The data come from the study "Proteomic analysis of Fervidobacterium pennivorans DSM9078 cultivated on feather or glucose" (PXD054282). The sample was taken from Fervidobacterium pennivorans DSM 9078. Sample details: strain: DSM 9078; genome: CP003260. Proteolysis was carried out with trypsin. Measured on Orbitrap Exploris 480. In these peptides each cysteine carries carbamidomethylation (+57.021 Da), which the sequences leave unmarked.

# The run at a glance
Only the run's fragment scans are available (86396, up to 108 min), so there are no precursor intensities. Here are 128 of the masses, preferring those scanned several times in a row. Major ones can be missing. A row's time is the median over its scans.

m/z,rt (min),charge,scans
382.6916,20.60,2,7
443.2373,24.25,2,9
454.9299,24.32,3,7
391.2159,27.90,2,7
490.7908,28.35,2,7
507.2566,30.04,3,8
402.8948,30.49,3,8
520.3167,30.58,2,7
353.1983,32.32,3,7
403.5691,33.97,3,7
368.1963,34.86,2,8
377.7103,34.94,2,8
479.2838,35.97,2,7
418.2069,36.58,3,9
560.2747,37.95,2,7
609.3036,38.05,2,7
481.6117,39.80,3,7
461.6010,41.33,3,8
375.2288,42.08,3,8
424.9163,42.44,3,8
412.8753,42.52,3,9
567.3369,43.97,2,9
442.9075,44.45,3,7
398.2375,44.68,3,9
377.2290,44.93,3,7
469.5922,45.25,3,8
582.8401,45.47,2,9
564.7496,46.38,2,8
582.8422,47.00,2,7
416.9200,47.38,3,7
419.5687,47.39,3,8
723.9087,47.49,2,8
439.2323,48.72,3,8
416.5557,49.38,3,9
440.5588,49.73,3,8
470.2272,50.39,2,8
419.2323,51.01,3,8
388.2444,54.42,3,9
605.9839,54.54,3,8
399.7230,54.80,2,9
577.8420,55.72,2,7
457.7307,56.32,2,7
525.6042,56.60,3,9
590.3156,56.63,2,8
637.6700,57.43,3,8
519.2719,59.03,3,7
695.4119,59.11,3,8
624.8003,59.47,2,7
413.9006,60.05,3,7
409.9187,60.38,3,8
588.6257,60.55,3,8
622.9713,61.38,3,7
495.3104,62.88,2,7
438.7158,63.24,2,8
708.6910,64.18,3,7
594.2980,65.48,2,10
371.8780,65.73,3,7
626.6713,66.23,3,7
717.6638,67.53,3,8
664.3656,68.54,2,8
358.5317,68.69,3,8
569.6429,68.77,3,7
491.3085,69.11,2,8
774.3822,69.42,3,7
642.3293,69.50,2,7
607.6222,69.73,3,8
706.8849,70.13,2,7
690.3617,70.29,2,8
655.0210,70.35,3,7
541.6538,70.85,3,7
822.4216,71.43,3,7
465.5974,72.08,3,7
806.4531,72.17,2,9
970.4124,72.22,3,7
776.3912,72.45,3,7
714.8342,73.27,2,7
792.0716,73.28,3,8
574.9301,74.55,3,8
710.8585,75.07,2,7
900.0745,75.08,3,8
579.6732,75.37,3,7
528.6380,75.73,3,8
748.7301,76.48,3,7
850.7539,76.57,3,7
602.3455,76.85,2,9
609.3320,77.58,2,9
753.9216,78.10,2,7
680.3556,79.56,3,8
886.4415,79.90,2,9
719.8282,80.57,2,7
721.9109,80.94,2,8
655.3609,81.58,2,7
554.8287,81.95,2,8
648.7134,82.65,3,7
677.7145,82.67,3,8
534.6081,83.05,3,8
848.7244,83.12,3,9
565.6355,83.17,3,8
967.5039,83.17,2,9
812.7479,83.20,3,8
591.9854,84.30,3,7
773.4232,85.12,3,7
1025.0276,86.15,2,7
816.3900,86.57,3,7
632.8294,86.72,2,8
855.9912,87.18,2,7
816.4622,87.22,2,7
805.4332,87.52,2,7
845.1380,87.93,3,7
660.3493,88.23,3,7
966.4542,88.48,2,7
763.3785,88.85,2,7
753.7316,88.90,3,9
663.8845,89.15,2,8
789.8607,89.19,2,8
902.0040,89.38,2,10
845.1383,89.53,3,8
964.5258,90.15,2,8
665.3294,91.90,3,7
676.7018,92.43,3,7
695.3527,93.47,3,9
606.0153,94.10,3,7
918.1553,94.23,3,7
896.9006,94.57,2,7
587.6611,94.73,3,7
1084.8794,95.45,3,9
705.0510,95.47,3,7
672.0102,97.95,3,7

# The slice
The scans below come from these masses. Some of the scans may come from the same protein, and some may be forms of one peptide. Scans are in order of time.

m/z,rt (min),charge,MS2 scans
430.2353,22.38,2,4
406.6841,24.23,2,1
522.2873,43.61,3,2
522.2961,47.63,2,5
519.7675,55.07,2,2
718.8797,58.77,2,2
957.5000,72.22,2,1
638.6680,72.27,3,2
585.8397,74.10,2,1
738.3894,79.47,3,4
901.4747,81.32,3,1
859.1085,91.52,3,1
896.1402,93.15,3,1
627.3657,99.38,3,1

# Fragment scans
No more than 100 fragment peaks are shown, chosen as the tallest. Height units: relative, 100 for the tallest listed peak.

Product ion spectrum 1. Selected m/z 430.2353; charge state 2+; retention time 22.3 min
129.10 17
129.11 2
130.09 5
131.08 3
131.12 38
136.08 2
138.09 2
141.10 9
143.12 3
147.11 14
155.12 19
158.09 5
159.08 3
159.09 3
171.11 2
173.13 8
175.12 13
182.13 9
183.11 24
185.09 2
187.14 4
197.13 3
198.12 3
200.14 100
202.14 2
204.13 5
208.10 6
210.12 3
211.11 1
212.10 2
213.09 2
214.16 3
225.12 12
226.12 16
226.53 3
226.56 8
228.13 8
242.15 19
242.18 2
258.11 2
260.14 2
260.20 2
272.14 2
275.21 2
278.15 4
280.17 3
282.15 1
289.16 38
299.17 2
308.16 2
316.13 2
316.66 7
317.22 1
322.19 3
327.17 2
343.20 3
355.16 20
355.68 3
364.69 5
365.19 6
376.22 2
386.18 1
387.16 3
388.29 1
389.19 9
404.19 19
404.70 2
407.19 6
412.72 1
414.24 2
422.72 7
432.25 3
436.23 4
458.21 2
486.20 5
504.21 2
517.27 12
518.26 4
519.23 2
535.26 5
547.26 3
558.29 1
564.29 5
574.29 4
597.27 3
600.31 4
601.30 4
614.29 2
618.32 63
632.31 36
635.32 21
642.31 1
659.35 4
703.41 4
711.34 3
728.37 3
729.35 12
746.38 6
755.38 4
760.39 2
Assigned peaks: 129.11: immonium R | 158.09: y1-NH3 | 175.12: y1 | 214.16: a2 | 225.12: b2-NH3 | 242.15: b2 | 272.14: y3-NH3 | 289.16: y3 | 343.20: b3 | 364.69: y7-H2O++ | 386.18: y4-H2O | 387.16: y4-NH3 | 404.19: y4 | 600.31: y6-H2O | 601.30: y6-NH3 | 618.32: y6 | 728.37: y7-H2O | 729.35: y7-NH3 | 746.38: y7
Peptide: LQTLDGGR
Chance of being right: 99%
Source protein: Acyl-CoA dehydrogenase (Ferpe_1160, H9UCL6)

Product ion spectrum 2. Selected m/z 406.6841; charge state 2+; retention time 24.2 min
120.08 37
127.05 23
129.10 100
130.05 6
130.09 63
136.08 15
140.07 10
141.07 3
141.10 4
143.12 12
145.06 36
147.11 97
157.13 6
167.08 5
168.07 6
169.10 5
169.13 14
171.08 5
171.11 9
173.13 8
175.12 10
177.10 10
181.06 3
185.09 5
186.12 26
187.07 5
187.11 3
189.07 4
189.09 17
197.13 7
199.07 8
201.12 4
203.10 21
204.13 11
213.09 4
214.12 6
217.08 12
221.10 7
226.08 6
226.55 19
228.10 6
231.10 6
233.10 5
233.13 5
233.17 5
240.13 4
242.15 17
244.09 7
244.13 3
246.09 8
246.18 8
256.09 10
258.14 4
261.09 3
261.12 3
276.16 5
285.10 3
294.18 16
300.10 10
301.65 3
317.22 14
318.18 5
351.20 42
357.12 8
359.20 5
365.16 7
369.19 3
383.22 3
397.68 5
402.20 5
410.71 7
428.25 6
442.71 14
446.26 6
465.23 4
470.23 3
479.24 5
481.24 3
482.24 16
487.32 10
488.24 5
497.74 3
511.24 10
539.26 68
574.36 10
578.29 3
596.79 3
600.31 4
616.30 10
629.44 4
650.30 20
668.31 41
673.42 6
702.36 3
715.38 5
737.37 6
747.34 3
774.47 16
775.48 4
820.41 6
Assigned peaks: 120.08: immonium F | 127.05: b2-H2O | 129.10: y1-H2O | 130.09: y1-NH3 | 145.06: b2 | 147.11: y1 | 246.09: int GMG | 256.09: b3-H2O | 294.18: y2 | 351.20: y3 | 397.68: precursor-H2O++ | 482.24: y4 | 539.26: y5 | 650.30: y6-H2O | 668.31: y6
Peptide: GSEGMGFK
Chance of being right: 99%
Source protein: Acyl-CoA dehydrogenase (Ferpe_1160, H9UCL6)

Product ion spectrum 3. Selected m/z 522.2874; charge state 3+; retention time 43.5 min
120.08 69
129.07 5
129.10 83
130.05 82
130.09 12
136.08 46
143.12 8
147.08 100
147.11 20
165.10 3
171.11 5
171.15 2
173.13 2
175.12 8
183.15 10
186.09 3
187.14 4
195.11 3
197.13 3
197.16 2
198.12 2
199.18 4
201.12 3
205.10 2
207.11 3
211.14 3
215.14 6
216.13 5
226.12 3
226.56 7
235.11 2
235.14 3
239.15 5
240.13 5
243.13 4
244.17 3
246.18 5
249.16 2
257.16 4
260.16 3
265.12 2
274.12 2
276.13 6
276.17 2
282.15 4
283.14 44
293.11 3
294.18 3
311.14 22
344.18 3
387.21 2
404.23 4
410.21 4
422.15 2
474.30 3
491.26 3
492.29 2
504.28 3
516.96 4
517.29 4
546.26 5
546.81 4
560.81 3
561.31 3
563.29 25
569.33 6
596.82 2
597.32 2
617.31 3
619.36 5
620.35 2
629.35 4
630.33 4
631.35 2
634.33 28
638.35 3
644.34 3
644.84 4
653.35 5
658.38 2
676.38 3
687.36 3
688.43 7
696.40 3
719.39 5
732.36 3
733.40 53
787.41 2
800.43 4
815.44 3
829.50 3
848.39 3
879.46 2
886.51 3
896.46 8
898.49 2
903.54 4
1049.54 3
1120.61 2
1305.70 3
Assigned peaks: 120.08: b2-H2O++ | 129.07: y1-H2O | 130.05: y1-NH3 | 147.08: y1 | 239.15: b2-H2O | 240.13: b2-NH3 | 243.13: y2-NH3 | 257.16: b2 | 260.16: y2 | 387.21: b3-NH3 | 404.23: b3 | 491.26: b4 | 560.81: b10++ | 561.31: b10++ isotope | 619.36: b5 | 644.34: b12-H2O++ | 644.84: b12-NH3++ | 653.35: b12++ | 829.50: b7 | 886.51: b8 | 1120.61: b10 | 1305.70: b12
Peptide: KQFSKPIGSFQGIQ
Chance of being right: 99%
Source protein: Acyl-CoA dehydrogenase (Ferpe_1160, H9UCL6)

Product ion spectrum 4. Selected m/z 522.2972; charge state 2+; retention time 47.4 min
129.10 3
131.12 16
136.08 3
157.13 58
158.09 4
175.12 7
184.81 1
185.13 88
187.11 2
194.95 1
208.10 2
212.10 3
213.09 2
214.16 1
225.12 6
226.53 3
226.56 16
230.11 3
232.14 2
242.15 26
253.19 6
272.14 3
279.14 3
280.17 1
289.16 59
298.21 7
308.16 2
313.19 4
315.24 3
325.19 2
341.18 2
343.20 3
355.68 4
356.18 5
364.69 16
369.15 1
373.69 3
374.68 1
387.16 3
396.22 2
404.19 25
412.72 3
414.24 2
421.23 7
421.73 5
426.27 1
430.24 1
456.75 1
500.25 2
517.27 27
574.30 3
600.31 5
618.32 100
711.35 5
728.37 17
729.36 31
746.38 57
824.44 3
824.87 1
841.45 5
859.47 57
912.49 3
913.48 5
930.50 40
Relative to scan 1, this peptide measures about 184.12 Da heavier. Recurring here: scan 1's y1, y3, y4, y6 and y7. Moved by the same mass: scan 1's b2 to 426.27 (b4 here).
Assigned peaks: 157.13: a2 | 158.09: y1-NH3 | 175.12: y1 | 185.13: b2 | 212.10: int QT-H2O | 214.16: int LQ-CO | 230.11: int QT | 232.14: y2 | 242.15: int LQ | 272.14: y3-NH3 | 289.16: y3 | 298.21: b3 | 313.19: int ALQ | 325.19: int LQT-H2O | 343.20: int LQT | 364.69: y7-H2O++ | 373.69: y7++ | 387.16: y4-NH3 | 404.19: y4 | 421.23: y8-H2O++ | 426.27: b4 | 430.24: y8++ | 456.75: y9-H2O++ | 500.25: y5-NH3 | 517.27: y5 | 600.31: y6-H2O | 618.32: y6 | 728.37: y7-H2O | 729.36: y7-NH3 | 746.38: y7 | 841.45: y8-H2O | 859.47: y8 | 912.49: y9-H2O | 913.48: y9-NH3 | 930.50: y9
Peptide: IALQTLDGGR
Chance of being right: 99%
Source protein: Acyl-CoA dehydrogenase (Ferpe_1160, H9UCL6)

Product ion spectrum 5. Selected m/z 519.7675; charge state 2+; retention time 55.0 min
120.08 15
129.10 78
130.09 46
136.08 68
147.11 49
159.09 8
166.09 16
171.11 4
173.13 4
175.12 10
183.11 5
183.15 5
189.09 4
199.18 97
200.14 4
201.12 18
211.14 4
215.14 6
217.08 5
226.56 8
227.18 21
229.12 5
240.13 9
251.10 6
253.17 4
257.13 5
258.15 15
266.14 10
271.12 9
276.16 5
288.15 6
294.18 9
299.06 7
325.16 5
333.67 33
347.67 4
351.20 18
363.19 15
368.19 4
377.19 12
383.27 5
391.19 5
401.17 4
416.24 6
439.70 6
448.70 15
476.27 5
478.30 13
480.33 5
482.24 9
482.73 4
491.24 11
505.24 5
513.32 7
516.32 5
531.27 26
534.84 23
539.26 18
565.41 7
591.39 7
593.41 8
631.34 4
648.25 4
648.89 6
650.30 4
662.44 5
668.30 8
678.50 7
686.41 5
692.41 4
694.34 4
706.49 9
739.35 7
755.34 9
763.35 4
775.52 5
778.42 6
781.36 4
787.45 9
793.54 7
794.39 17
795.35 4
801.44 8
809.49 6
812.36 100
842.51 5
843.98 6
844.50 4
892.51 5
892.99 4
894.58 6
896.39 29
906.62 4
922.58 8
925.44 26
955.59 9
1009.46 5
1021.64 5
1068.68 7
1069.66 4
Compared with scan 2, this peptide measures about 226.17 Da heavier. Recurring here: scan 2's y1, y2, y3, y4 and y5.
Assigned peaks: 120.08: immonium F | 129.10: y1-H2O | 130.09: y1-NH3 | 147.11: y1 | 199.18: a2 | 227.18: b2 | 240.13: int LGS-H2O | 258.15: int LGS | 294.18: y2 | 351.20: y3 | 482.24: y4 | 539.26: y5 | 755.34: y7 | 812.36: y8 | 925.44: y9
Peptide: LLGSEGMGFK
Chance of being right: 99%
Source protein: Acyl-CoA dehydrogenase (Ferpe_1160, H9UCL6)

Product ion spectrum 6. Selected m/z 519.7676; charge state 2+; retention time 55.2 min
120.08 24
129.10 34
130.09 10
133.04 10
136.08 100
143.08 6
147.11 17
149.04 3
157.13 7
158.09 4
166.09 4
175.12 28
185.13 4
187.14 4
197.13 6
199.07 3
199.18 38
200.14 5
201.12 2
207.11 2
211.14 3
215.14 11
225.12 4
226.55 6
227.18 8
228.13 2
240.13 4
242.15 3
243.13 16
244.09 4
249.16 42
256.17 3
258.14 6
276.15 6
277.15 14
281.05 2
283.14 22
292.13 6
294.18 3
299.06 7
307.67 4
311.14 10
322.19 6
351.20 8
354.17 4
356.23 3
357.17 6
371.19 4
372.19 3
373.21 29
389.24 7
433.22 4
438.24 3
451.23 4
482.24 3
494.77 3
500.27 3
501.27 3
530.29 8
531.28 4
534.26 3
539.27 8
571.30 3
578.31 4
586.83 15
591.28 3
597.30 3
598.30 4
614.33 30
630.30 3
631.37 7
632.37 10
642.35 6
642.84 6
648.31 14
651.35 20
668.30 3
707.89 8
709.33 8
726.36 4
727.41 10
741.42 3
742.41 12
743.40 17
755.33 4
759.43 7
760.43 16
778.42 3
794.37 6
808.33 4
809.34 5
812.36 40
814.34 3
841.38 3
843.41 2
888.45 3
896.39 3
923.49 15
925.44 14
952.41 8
The same precursor as scan 5 and at about the same time. Shared peaks include that scan's y1, y2, y3, y4, y5, y7, y8 and y9.
Assigned peaks: 120.08: immonium F | 129.10: y1-H2O | 130.09: y1-NH3 | 147.11: y1 | 199.18: a2 | 227.18: b2 | 240.13: int LGS-H2O | 258.14: int LGS | 277.15: y2-NH3 | 294.18: y2 | 351.20: y3 | 482.24: y4 | 500.27: b5 | 539.27: y5 | 668.30: y6 | 755.33: y7 | 812.36: y8 | 925.44: y9
Peptide: LLGSEGMGFK
Chance of being right: 99%
Source protein: Acyl-CoA dehydrogenase (Ferpe_1160, H9UCL6)

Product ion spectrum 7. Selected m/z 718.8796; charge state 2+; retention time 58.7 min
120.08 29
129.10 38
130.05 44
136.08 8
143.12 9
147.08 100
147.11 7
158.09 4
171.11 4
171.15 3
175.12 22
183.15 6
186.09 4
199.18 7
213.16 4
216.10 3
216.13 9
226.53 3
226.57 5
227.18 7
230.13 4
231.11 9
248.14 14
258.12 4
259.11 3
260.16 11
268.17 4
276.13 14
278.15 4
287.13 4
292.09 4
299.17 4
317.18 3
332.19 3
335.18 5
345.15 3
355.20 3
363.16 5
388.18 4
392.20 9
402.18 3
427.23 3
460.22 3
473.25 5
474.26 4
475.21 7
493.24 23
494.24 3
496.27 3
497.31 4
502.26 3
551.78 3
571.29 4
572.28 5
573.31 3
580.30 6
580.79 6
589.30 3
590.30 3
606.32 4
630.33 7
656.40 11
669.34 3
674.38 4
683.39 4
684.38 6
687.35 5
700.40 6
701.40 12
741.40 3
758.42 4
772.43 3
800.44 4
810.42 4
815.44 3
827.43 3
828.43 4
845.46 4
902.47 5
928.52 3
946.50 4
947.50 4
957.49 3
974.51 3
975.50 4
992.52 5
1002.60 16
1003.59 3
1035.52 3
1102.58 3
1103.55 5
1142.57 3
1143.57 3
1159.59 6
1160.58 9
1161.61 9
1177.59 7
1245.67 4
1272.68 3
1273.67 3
Relative to scan 3, the neutral mass is about 128.10 Da lighter. Recurring here: that scan's y1 and y2. Moved by the same mass: that scan's b3 to 276.13 (b2 here), b4 to 363.16 (b3 here), b7 to 701.40 (b6 here), b8 to 758.42 (b7 here), b10 to 992.52 (b9 here).
Assigned peaks: 120.08: immonium F | 130.05: y1-NH3 | 143.12: int IG-CO | 147.08: y1 | 158.09: int QG-CO | 171.11: int IG | 186.09: int QG | 216.13: int SK | 248.14: a2 | 258.12: b2-H2O | 259.11: b2-NH3 | 260.16: y2 | 268.17: int PIG | 276.13: b2 | 299.17: y3-H2O | 317.18: y3 | 335.18: a3 | 345.15: b3-H2O | 355.20: int PIGS | 363.16: b3 | 427.23: y4-H2O | 473.25: b4-H2O | 502.26: int PIGSF | 551.78: b10-H2O++ | 571.29: b5-NH3 | 580.30: b11-H2O++ | 580.79: b11-NH3++ | 589.30: b11++ | 630.33: int PIGSFQ | 683.39: b6-H2O | 684.38: b6-NH3 | 701.40: b6 | 741.40: b7-NH3 | 758.42: b7 | 827.43: b8-H2O | 828.43: b8-NH3 | 845.46: b8 | 946.50: y9 | 947.50: y9 isotope | 974.51: b9-H2O | 975.50: b9-NH3 | 992.52: b9 | 1102.58: b10-H2O | 1103.55: b10-NH3 | 1159.59: b11-H2O | 1160.58: b11-NH3 | 1161.61: y11 | 1177.59: b11 | 1272.68: b12-H2O | 1273.67: b12-NH3
Peptide: QFSKPIGSFQGIQ
Chance of being right: 99%
Source protein: Acyl-CoA dehydrogenase (Ferpe_1160, H9UCL6)

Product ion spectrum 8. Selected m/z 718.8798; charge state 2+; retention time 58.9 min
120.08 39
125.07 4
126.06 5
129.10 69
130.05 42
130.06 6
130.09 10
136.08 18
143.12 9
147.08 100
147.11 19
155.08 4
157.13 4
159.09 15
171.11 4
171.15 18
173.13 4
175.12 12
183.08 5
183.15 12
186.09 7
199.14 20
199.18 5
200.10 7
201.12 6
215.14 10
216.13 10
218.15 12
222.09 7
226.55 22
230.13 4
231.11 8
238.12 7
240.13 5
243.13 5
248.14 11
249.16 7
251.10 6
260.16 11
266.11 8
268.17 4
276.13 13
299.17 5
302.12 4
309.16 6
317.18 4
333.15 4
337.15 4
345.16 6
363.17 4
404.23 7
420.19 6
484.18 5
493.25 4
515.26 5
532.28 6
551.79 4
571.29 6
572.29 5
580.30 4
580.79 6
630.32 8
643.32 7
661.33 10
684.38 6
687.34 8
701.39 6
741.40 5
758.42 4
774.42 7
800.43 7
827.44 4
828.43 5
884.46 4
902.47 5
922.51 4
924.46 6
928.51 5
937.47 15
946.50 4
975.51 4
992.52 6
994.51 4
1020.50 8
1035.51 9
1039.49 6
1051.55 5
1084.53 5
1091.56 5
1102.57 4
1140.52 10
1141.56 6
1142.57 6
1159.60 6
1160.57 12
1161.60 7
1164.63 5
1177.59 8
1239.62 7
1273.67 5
Same precursor as scan 7 and at about the same time. The peaks in common include scan 7's b6, b7, b9, b11, y1, y2, y3 and y9.
Assigned peaks: 120.08: immonium F | 130.05: y1-NH3 | 147.08: y1 | 243.13: y2-NH3 | 248.14: a2 | 260.16: y2 | 268.17: int PIG | 276.13: b2 | 299.17: y3-H2O | 317.18: y3 | 333.15: int FQG | 345.16: b3-H2O | 363.17: b3 | 420.19: int GSFQ | 551.79: b10-H2O++ | 571.29: b5-NH3 | 580.30: b11-H2O++ | 580.79: b11-NH3++ | 630.32: int PIGSFQ | 661.33: y6-H2O | 684.38: b6-NH3 | 701.39: b6 | 741.40: b7-NH3 | 758.42: b7 | 827.44: b8-H2O | 828.43: b8-NH3 | 946.50: y9 | 975.51: b9-NH3 | 992.52: b9 | 1102.57: b10-H2O | 1159.60: b11-H2O | 1160.57: b11-NH3 | 1177.59: b11 | 1273.67: b12-NH3
Peptide: QFSKPIGSFQGIQ
Chance of being right: 99%
Source protein: Acyl-CoA dehydrogenase (Ferpe_1160, H9UCL6)

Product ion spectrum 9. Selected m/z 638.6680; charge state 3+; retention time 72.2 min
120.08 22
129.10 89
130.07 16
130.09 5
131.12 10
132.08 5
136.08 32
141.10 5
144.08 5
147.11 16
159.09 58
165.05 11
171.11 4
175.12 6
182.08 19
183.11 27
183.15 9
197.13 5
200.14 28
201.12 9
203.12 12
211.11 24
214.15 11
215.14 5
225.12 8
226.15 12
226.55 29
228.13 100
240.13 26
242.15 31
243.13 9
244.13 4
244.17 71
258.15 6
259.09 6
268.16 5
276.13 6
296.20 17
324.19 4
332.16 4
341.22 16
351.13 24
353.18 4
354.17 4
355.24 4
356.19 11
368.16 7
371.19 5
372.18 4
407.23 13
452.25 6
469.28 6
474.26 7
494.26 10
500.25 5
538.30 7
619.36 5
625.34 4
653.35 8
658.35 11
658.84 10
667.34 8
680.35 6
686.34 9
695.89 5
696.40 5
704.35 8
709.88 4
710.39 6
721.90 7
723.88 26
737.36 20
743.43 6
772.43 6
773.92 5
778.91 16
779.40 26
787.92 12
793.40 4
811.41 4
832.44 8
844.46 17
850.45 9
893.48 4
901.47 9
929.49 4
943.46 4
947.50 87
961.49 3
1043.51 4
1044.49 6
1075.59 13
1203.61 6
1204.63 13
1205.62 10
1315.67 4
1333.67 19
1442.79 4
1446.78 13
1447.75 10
Assigned peaks: 120.08: b2-H2O++ | 136.08: immonium Y | 159.09: immonium W | 182.08: y1 | 240.13: b2-NH3 | 368.16: y2 | 619.36: b5 | 653.35: b12++ | 709.88: b13++ | 710.39: b13++ isotope | 773.92: b14++
Peptide: KQFSKPIGSFQGIQWY
Chance of being right: 80%
Source protein: Acyl-CoA dehydrogenase (Ferpe_1160, H9UCL6), if the peptide is right

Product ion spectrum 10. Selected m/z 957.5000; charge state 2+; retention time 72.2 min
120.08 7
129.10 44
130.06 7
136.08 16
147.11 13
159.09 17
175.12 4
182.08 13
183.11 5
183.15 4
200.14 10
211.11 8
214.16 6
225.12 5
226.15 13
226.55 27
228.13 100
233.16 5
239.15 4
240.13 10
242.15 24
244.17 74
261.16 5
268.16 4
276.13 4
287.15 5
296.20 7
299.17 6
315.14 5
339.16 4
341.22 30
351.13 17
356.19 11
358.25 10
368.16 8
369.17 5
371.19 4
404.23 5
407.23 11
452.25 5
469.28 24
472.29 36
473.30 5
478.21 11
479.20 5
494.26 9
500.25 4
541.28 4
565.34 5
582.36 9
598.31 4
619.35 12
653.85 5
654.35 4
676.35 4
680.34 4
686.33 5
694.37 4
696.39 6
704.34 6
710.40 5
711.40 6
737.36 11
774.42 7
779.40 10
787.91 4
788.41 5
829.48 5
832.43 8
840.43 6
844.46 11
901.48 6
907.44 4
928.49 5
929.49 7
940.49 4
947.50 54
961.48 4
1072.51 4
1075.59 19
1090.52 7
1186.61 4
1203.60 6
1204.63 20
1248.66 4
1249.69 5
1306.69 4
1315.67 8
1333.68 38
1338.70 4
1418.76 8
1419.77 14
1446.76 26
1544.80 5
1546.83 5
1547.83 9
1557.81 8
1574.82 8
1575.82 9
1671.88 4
Assigned peaks: 120.08: immonium F | 136.08: immonium Y | 159.09: immonium W | 182.08: y1 | 239.15: b2-H2O | 240.13: b2-NH3 | 368.16: y2 | 404.23: b3 | 478.21: y3-H2O | 619.35: b5 | 1248.66: b11 | 1418.76: b13 | 1546.83: b14
Peptide: KQFSKPIGSFQGIQWY
Chance of being right: 80%
Source protein: Acyl-CoA dehydrogenase (Ferpe_1160, H9UCL6), if the peptide is right

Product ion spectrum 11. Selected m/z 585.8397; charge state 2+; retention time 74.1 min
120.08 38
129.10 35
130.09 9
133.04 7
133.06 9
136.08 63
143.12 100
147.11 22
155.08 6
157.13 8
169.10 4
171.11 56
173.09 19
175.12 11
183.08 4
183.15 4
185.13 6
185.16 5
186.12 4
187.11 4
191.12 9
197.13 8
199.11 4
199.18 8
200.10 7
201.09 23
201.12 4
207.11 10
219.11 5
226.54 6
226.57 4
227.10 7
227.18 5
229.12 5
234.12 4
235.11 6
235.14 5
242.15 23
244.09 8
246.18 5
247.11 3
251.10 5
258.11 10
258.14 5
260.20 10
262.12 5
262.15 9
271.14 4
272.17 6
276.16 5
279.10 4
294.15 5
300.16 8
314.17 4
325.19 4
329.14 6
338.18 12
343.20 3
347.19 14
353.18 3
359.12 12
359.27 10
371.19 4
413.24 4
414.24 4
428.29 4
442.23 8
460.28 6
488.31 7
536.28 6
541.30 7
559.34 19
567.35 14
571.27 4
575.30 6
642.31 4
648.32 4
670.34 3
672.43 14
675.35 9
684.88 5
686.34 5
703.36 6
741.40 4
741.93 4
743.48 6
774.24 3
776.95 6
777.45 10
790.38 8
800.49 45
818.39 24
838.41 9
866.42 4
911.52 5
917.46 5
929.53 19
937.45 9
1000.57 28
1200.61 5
Assigned peaks: 129.10: y1-H2O | 130.09: y1-NH3 | 143.12: a2 | 147.11: y1 | 171.11: b2 | 242.15: b3 | 258.11: int AEG | 260.20: y2 | 300.16: int AEV | 314.17: int IAE | 329.14: int AEGA | 353.18: b4-H2O | 359.27: y3 | 371.19: b4 | 413.24: int IAEV | 488.31: y4 | 559.34: y5 | 672.43: y6 | 800.49: y8 | 911.52: y9-H2O | 929.53: y9 | 1000.57: y10
Peptide: GIAEGAIAEVLK
Chance of being right: 99%
Source protein: Acyl-CoA dehydrogenase (Ferpe_1160, H9UCL6)

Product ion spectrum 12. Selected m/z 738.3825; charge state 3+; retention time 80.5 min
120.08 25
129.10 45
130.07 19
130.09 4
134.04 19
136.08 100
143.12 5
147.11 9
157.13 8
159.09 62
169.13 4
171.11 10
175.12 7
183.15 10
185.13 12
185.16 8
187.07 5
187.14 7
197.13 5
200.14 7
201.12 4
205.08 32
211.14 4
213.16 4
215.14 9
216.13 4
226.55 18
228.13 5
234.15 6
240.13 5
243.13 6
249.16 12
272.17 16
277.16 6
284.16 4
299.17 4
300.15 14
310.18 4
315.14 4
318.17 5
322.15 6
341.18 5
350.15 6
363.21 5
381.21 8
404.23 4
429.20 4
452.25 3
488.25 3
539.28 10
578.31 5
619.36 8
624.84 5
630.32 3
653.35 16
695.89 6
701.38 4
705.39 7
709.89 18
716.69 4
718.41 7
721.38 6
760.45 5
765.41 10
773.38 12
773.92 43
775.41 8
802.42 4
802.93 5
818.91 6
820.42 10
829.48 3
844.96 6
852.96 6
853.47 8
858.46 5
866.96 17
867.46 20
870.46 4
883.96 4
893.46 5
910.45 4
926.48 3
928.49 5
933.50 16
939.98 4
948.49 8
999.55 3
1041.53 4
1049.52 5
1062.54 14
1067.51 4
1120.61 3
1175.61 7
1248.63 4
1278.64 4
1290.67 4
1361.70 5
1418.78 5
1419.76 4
Against scan 3, the neutral mass is about 648.29 Da heavier. Recurring here: that scan's b3, b5, b10 and b12++.
Assigned peaks: 120.08: b2-H2O++ | 134.04: y1 | 136.08: immonium Y | 143.12: int IG-CO | 157.13: int IA-CO | 159.09: immonium W | 171.11: int IG | 183.15: int PI-CO | 185.13: int IA | 187.07: y2-H2O | 205.08: y2 | 211.14: int PI | 216.13: int SK | 240.13: b2-NH3 | 249.16: int YI-CO | 277.16: int YI | 299.17: int QGI | 300.15: y3-H2O | 315.14: int QW | 318.17: y3 | 322.15: int WY-CO | 350.15: int WY | 404.23: b3 | 619.36: b5 | 624.84: b11++ | 630.32: int PIGSFQ | 653.35: b12++ | 701.38: b13-NH3++ | 709.89: b13++ | 765.41: b14-NH3++ | 773.92: b14++ | 858.46: b15-NH3++ | 866.96: b15++ | 867.46: b15++ isotope | 939.98: b16-NH3++ | 948.49: b16++ | 1120.61: b10 | 1418.78: b13
Peptide: KQFSKPIGSFQGIQWYIAD
Chance of being right: 99%
Source protein: Acyl-CoA dehydrogenase (Ferpe_1160, H9UCL6)

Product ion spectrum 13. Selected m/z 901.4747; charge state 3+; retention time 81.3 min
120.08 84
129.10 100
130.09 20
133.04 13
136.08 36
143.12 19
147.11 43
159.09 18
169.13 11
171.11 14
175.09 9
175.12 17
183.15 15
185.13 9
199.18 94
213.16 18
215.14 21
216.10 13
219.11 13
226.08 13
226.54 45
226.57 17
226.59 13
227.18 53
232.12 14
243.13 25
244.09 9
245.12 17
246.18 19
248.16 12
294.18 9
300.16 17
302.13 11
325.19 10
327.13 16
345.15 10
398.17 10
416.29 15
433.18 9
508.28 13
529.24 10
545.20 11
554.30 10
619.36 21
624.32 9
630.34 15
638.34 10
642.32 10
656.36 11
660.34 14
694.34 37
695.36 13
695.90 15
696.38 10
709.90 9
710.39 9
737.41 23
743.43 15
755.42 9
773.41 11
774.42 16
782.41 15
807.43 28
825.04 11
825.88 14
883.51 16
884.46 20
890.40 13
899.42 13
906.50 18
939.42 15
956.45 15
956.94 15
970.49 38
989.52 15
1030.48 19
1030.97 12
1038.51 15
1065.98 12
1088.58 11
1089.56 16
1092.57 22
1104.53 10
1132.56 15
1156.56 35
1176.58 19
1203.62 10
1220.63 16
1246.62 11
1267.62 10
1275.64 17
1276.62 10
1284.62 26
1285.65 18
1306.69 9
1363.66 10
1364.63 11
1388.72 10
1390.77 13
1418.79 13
Against scan 12, the neutral mass is about 489.28 Da heavier. Shared peaks include that scan's b5, b13 and b13++. Shifted by that mass: scan 12's y2 to 694.34 (y6 here), y3 to 807.43 (y7 here).
Assigned peaks: 120.08: b2-H2O++ | 129.10: y1-H2O | 130.09: y1-NH3 | 136.08: immonium Y | 147.11: y1 | 159.09: immonium W | 248.16: y2 | 300.16: int IAD | 508.28: y4 | 619.36: b5 | 630.34: y6-CH4SO | 694.34: y6 | 709.90: b13++ | 710.39: b13++ isotope | 807.43: y7 | 906.50: y8-CH4SO | 970.49: y8 | 1089.56: b19-NH3++ | 1092.57: y9-CH4SO | 1156.56: y9 | 1220.63: y10-CH4SO | 1267.62: y10-NH3 | 1284.62: y10 | 1418.79: b13
Peptide: KQFSKPIGSFQGIQWYIADM[Oxidation]ITK
Chance of being right: 90%
Source protein: Acyl-CoA dehydrogenase (Ferpe_1160, H9UCL6)

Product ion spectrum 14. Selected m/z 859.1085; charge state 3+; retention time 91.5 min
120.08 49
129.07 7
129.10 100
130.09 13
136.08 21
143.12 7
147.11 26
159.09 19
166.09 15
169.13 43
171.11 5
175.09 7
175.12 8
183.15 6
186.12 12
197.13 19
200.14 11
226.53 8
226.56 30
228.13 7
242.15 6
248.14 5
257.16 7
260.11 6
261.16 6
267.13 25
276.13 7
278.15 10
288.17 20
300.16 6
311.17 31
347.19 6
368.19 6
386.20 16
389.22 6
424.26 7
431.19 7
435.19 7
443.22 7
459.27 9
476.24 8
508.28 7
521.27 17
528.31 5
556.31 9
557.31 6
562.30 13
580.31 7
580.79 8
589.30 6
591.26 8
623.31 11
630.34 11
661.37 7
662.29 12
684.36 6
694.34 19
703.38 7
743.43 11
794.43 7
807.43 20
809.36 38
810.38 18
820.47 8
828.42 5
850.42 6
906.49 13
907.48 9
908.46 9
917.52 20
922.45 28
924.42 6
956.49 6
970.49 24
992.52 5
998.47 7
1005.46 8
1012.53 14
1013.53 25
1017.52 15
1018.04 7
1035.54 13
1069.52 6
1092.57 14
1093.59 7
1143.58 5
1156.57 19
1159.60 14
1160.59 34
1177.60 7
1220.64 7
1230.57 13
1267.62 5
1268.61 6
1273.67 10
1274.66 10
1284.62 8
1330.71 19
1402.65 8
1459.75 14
Assigned peaks: 120.08: immonium F | 129.10: y1-H2O | 130.09: y1-NH3 | 136.08: immonium Y | 147.11: y1 | 159.09: immonium W | 248.14: a2 | 276.13: b2 | 300.16: int IAD | 508.28: y4 | 580.79: b11-NH3++ | 589.30: b11++ | 623.31: y5 | 694.34: y6 | 743.43: y7-CH4SO | 807.43: y7 | 828.42: b8-NH3 | 906.49: y8-CH4SO | 970.49: y8 | 992.52: b9 | 1092.57: y9-CH4SO | 1156.57: y9 | 1159.60: b11-H2O | 1160.59: b11-H2O isotope | 1177.60: b11 | 1273.67: b12-NH3 | 1284.62: y10
Peptide: QFSKPIGSFQGIQWYIADM[Oxidation]ITK at M+1
Chance of being right: 99%
Source protein: Acyl-CoA dehydrogenase (Ferpe_1160, H9UCL6)

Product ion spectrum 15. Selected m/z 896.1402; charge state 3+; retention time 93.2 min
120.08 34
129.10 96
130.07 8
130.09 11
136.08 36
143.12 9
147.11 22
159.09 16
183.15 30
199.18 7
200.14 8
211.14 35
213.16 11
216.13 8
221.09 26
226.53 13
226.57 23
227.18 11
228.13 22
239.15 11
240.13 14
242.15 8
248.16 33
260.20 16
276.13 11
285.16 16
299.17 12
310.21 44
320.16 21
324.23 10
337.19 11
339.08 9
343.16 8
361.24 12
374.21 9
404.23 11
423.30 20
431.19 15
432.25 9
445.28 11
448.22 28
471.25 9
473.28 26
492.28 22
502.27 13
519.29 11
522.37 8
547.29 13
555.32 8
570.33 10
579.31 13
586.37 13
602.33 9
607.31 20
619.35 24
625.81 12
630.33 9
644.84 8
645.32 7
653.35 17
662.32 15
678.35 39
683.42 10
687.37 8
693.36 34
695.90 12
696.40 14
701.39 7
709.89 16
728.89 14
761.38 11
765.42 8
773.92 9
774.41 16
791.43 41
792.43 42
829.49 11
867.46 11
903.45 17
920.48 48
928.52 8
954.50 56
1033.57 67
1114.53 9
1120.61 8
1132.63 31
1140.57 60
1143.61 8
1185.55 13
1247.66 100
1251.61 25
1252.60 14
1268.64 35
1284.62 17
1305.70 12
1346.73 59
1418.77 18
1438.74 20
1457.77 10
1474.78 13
Relative to scan 13, the neutral mass is about 16.00 Da lighter. Shared peaks include scan 13's b5, b13, b13++, y1 and y2. Moved by the same mass: scan 13's y4 to 492.28, y6 to 678.35, y7 to 791.43, y8 to 954.50, y9 to 1140.57.
Assigned peaks: 120.08: b2-H2O++ | 129.10: y1-H2O | 130.09: y1-NH3 | 136.08: immonium Y | 147.11: y1 | 159.09: immonium W | 239.15: b2-H2O | 240.13: b2-NH3 | 248.16: y2 | 299.17: int QGI | 361.24: y3 | 404.23: b3 | 431.19: int IADM | 492.28: y4 | 502.27: int PIGSF | 602.33: b5-NH3 | 607.31: y5 | 619.35: b5 | 625.81: y10-H2O++ | 630.33: int PIGSFQ | 644.84: b12-NH3++ | 653.35: b12++ | 678.35: y6 | 709.89: b13++ | 765.42: b14-NH3++ | 773.92: b14++ | 774.41: y7-NH3 | 791.43: y7 | 792.43: y7 isotope | 829.49: b7 | 954.50: y8 | 1120.61: b10 | 1140.57: y9 | 1251.61: y10-NH3 | 1268.64: y10 | 1305.70: b12 | 1418.77: b13 | 1438.74: y12
Peptide: KQFSKPIGSFQGIQWYIADMITK
Chance of being right: 99%
Source protein: Acyl-CoA dehydrogenase (Ferpe_1160, H9UCL6)

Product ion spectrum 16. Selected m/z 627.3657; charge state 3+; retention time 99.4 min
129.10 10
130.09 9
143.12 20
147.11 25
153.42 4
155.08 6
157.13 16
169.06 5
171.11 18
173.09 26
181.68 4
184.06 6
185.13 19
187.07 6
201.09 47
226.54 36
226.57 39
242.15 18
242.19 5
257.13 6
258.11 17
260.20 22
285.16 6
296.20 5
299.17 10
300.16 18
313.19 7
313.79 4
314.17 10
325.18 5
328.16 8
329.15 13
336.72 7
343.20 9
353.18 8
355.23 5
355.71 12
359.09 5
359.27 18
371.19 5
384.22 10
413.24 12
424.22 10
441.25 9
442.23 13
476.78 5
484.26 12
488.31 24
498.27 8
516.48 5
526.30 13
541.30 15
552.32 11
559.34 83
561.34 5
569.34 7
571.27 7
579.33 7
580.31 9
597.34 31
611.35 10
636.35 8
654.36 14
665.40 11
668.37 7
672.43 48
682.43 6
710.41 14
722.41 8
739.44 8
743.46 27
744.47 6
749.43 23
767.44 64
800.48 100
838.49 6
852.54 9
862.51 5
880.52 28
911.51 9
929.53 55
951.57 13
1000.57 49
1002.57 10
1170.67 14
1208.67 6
Relative to scan 11, the neutral mass is about 709.41 Da heavier. The peaks in common include scan 11's y2, y3, y4, y5, y6, y8, y9 and y10. Shifted by that mass: that scan's b2 to 880.52 (b10 here), b3 to 951.57 (b11 here).
Assigned peaks: 129.10: y1-H2O | 130.09: y1-NH3 | 143.12: a2 | 147.11: y1 | 157.13: int AL-CO | 169.06: int EG-H2O | 171.11: b2 | 173.09: int AE-CO | 185.13: int AL | 187.07: int EG | 201.09: int AE | 242.15: int ALG | 242.19: a3 | 257.13: int GAQ | 258.11: int AEG | 260.20: y2 | 285.16: int GVGA | 300.16: int AEV | 313.19: int QAL | 314.17: int IAE | 328.16: int GAQA | 329.15: int AEGA | 336.72: y6++ | 355.23: int ALGI | 359.27: y3 | 371.19: int GIAE | 384.22: int AQAL | 413.24: int IAEV | 488.31: y4 | 526.30: b6 | 559.34: y5 | 569.34: a7 | 579.33: b7-H2O | 580.31: b7-NH3 | 597.34: b7 | 672.43: y6 | 682.43: a8 | 710.41: b8 | 739.44: a9 | 743.46: y7 | 749.43: b9-H2O | 767.44: b9 | 800.48: y8 | 862.51: b10-H2O | 880.52: b10 | 911.51: y9-H2O | 929.53: y9 | 951.57: b11 | 1000.57: y10 | 1170.67: y12 | 1208.67: b14
Peptide: IGVGAQALGIAEGAIAEVLK
Chance of being right: 99%
Source protein: Acyl-CoA dehydrogenase (Ferpe_1160, H9UCL6)

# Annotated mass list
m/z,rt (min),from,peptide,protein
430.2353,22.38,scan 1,LQTLDGGR,Acyl-CoA dehydrogenase (H9UCL6)
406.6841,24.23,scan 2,GSEGMGFK,Acyl-CoA dehydrogenase (H9UCL6)
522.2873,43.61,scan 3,KQFSKPIGSFQGIQ,Acyl-CoA dehydrogenase (H9UCL6)
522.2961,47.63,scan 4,IALQTLDGGR,Acyl-CoA dehydrogenase (H9UCL6)
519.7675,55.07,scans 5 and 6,LLGSEGMGFK,Acyl-CoA dehydrogenase (H9UCL6)
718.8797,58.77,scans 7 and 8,QFSKPIGSFQGIQ,Acyl-CoA dehydrogenase (H9UCL6)
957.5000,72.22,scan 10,KQFSKPIGSFQGIQWY (uncertain),"Acyl-CoA dehydrogenase (H9UCL6), if the peptide is right"
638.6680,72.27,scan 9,KQFSKPIGSFQGIQWY (uncertain),"Acyl-CoA dehydrogenase (H9UCL6), if the peptide is right"
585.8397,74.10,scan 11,GIAEGAIAEVLK,Acyl-CoA dehydrogenase (H9UCL6)
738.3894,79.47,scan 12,KQFSKPIGSFQGIQWYIAD,Acyl-CoA dehydrogenase (H9UCL6)
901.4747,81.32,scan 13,KQFSKPIGSFQGIQWYIADM[Oxidation]ITK,Acyl-CoA dehydrogenase (H9UCL6)
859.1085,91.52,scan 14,QFSKPIGSFQGIQWYIADM[Oxidation]ITK at M+1,Acyl-CoA dehydrogenase (H9UCL6)
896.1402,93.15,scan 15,KQFSKPIGSFQGIQWYIADMITK,Acyl-CoA dehydrogenase (H9UCL6)
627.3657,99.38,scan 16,IGVGAQALGIAEGAIAEVLK,Acyl-CoA dehydrogenase (H9UCL6)

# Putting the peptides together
- Scans 1, 2, 3, 4, 5, 6, 7, 8, 11, 12, 13, 14, 15 and 16: 11 peptides of Acyl-CoA dehydrogenase (Ferpe_1160, H9UCL6). These scans cover residues 224-263 and 269-291 of its 379 residues. Scans 9 and 10 may belong here too.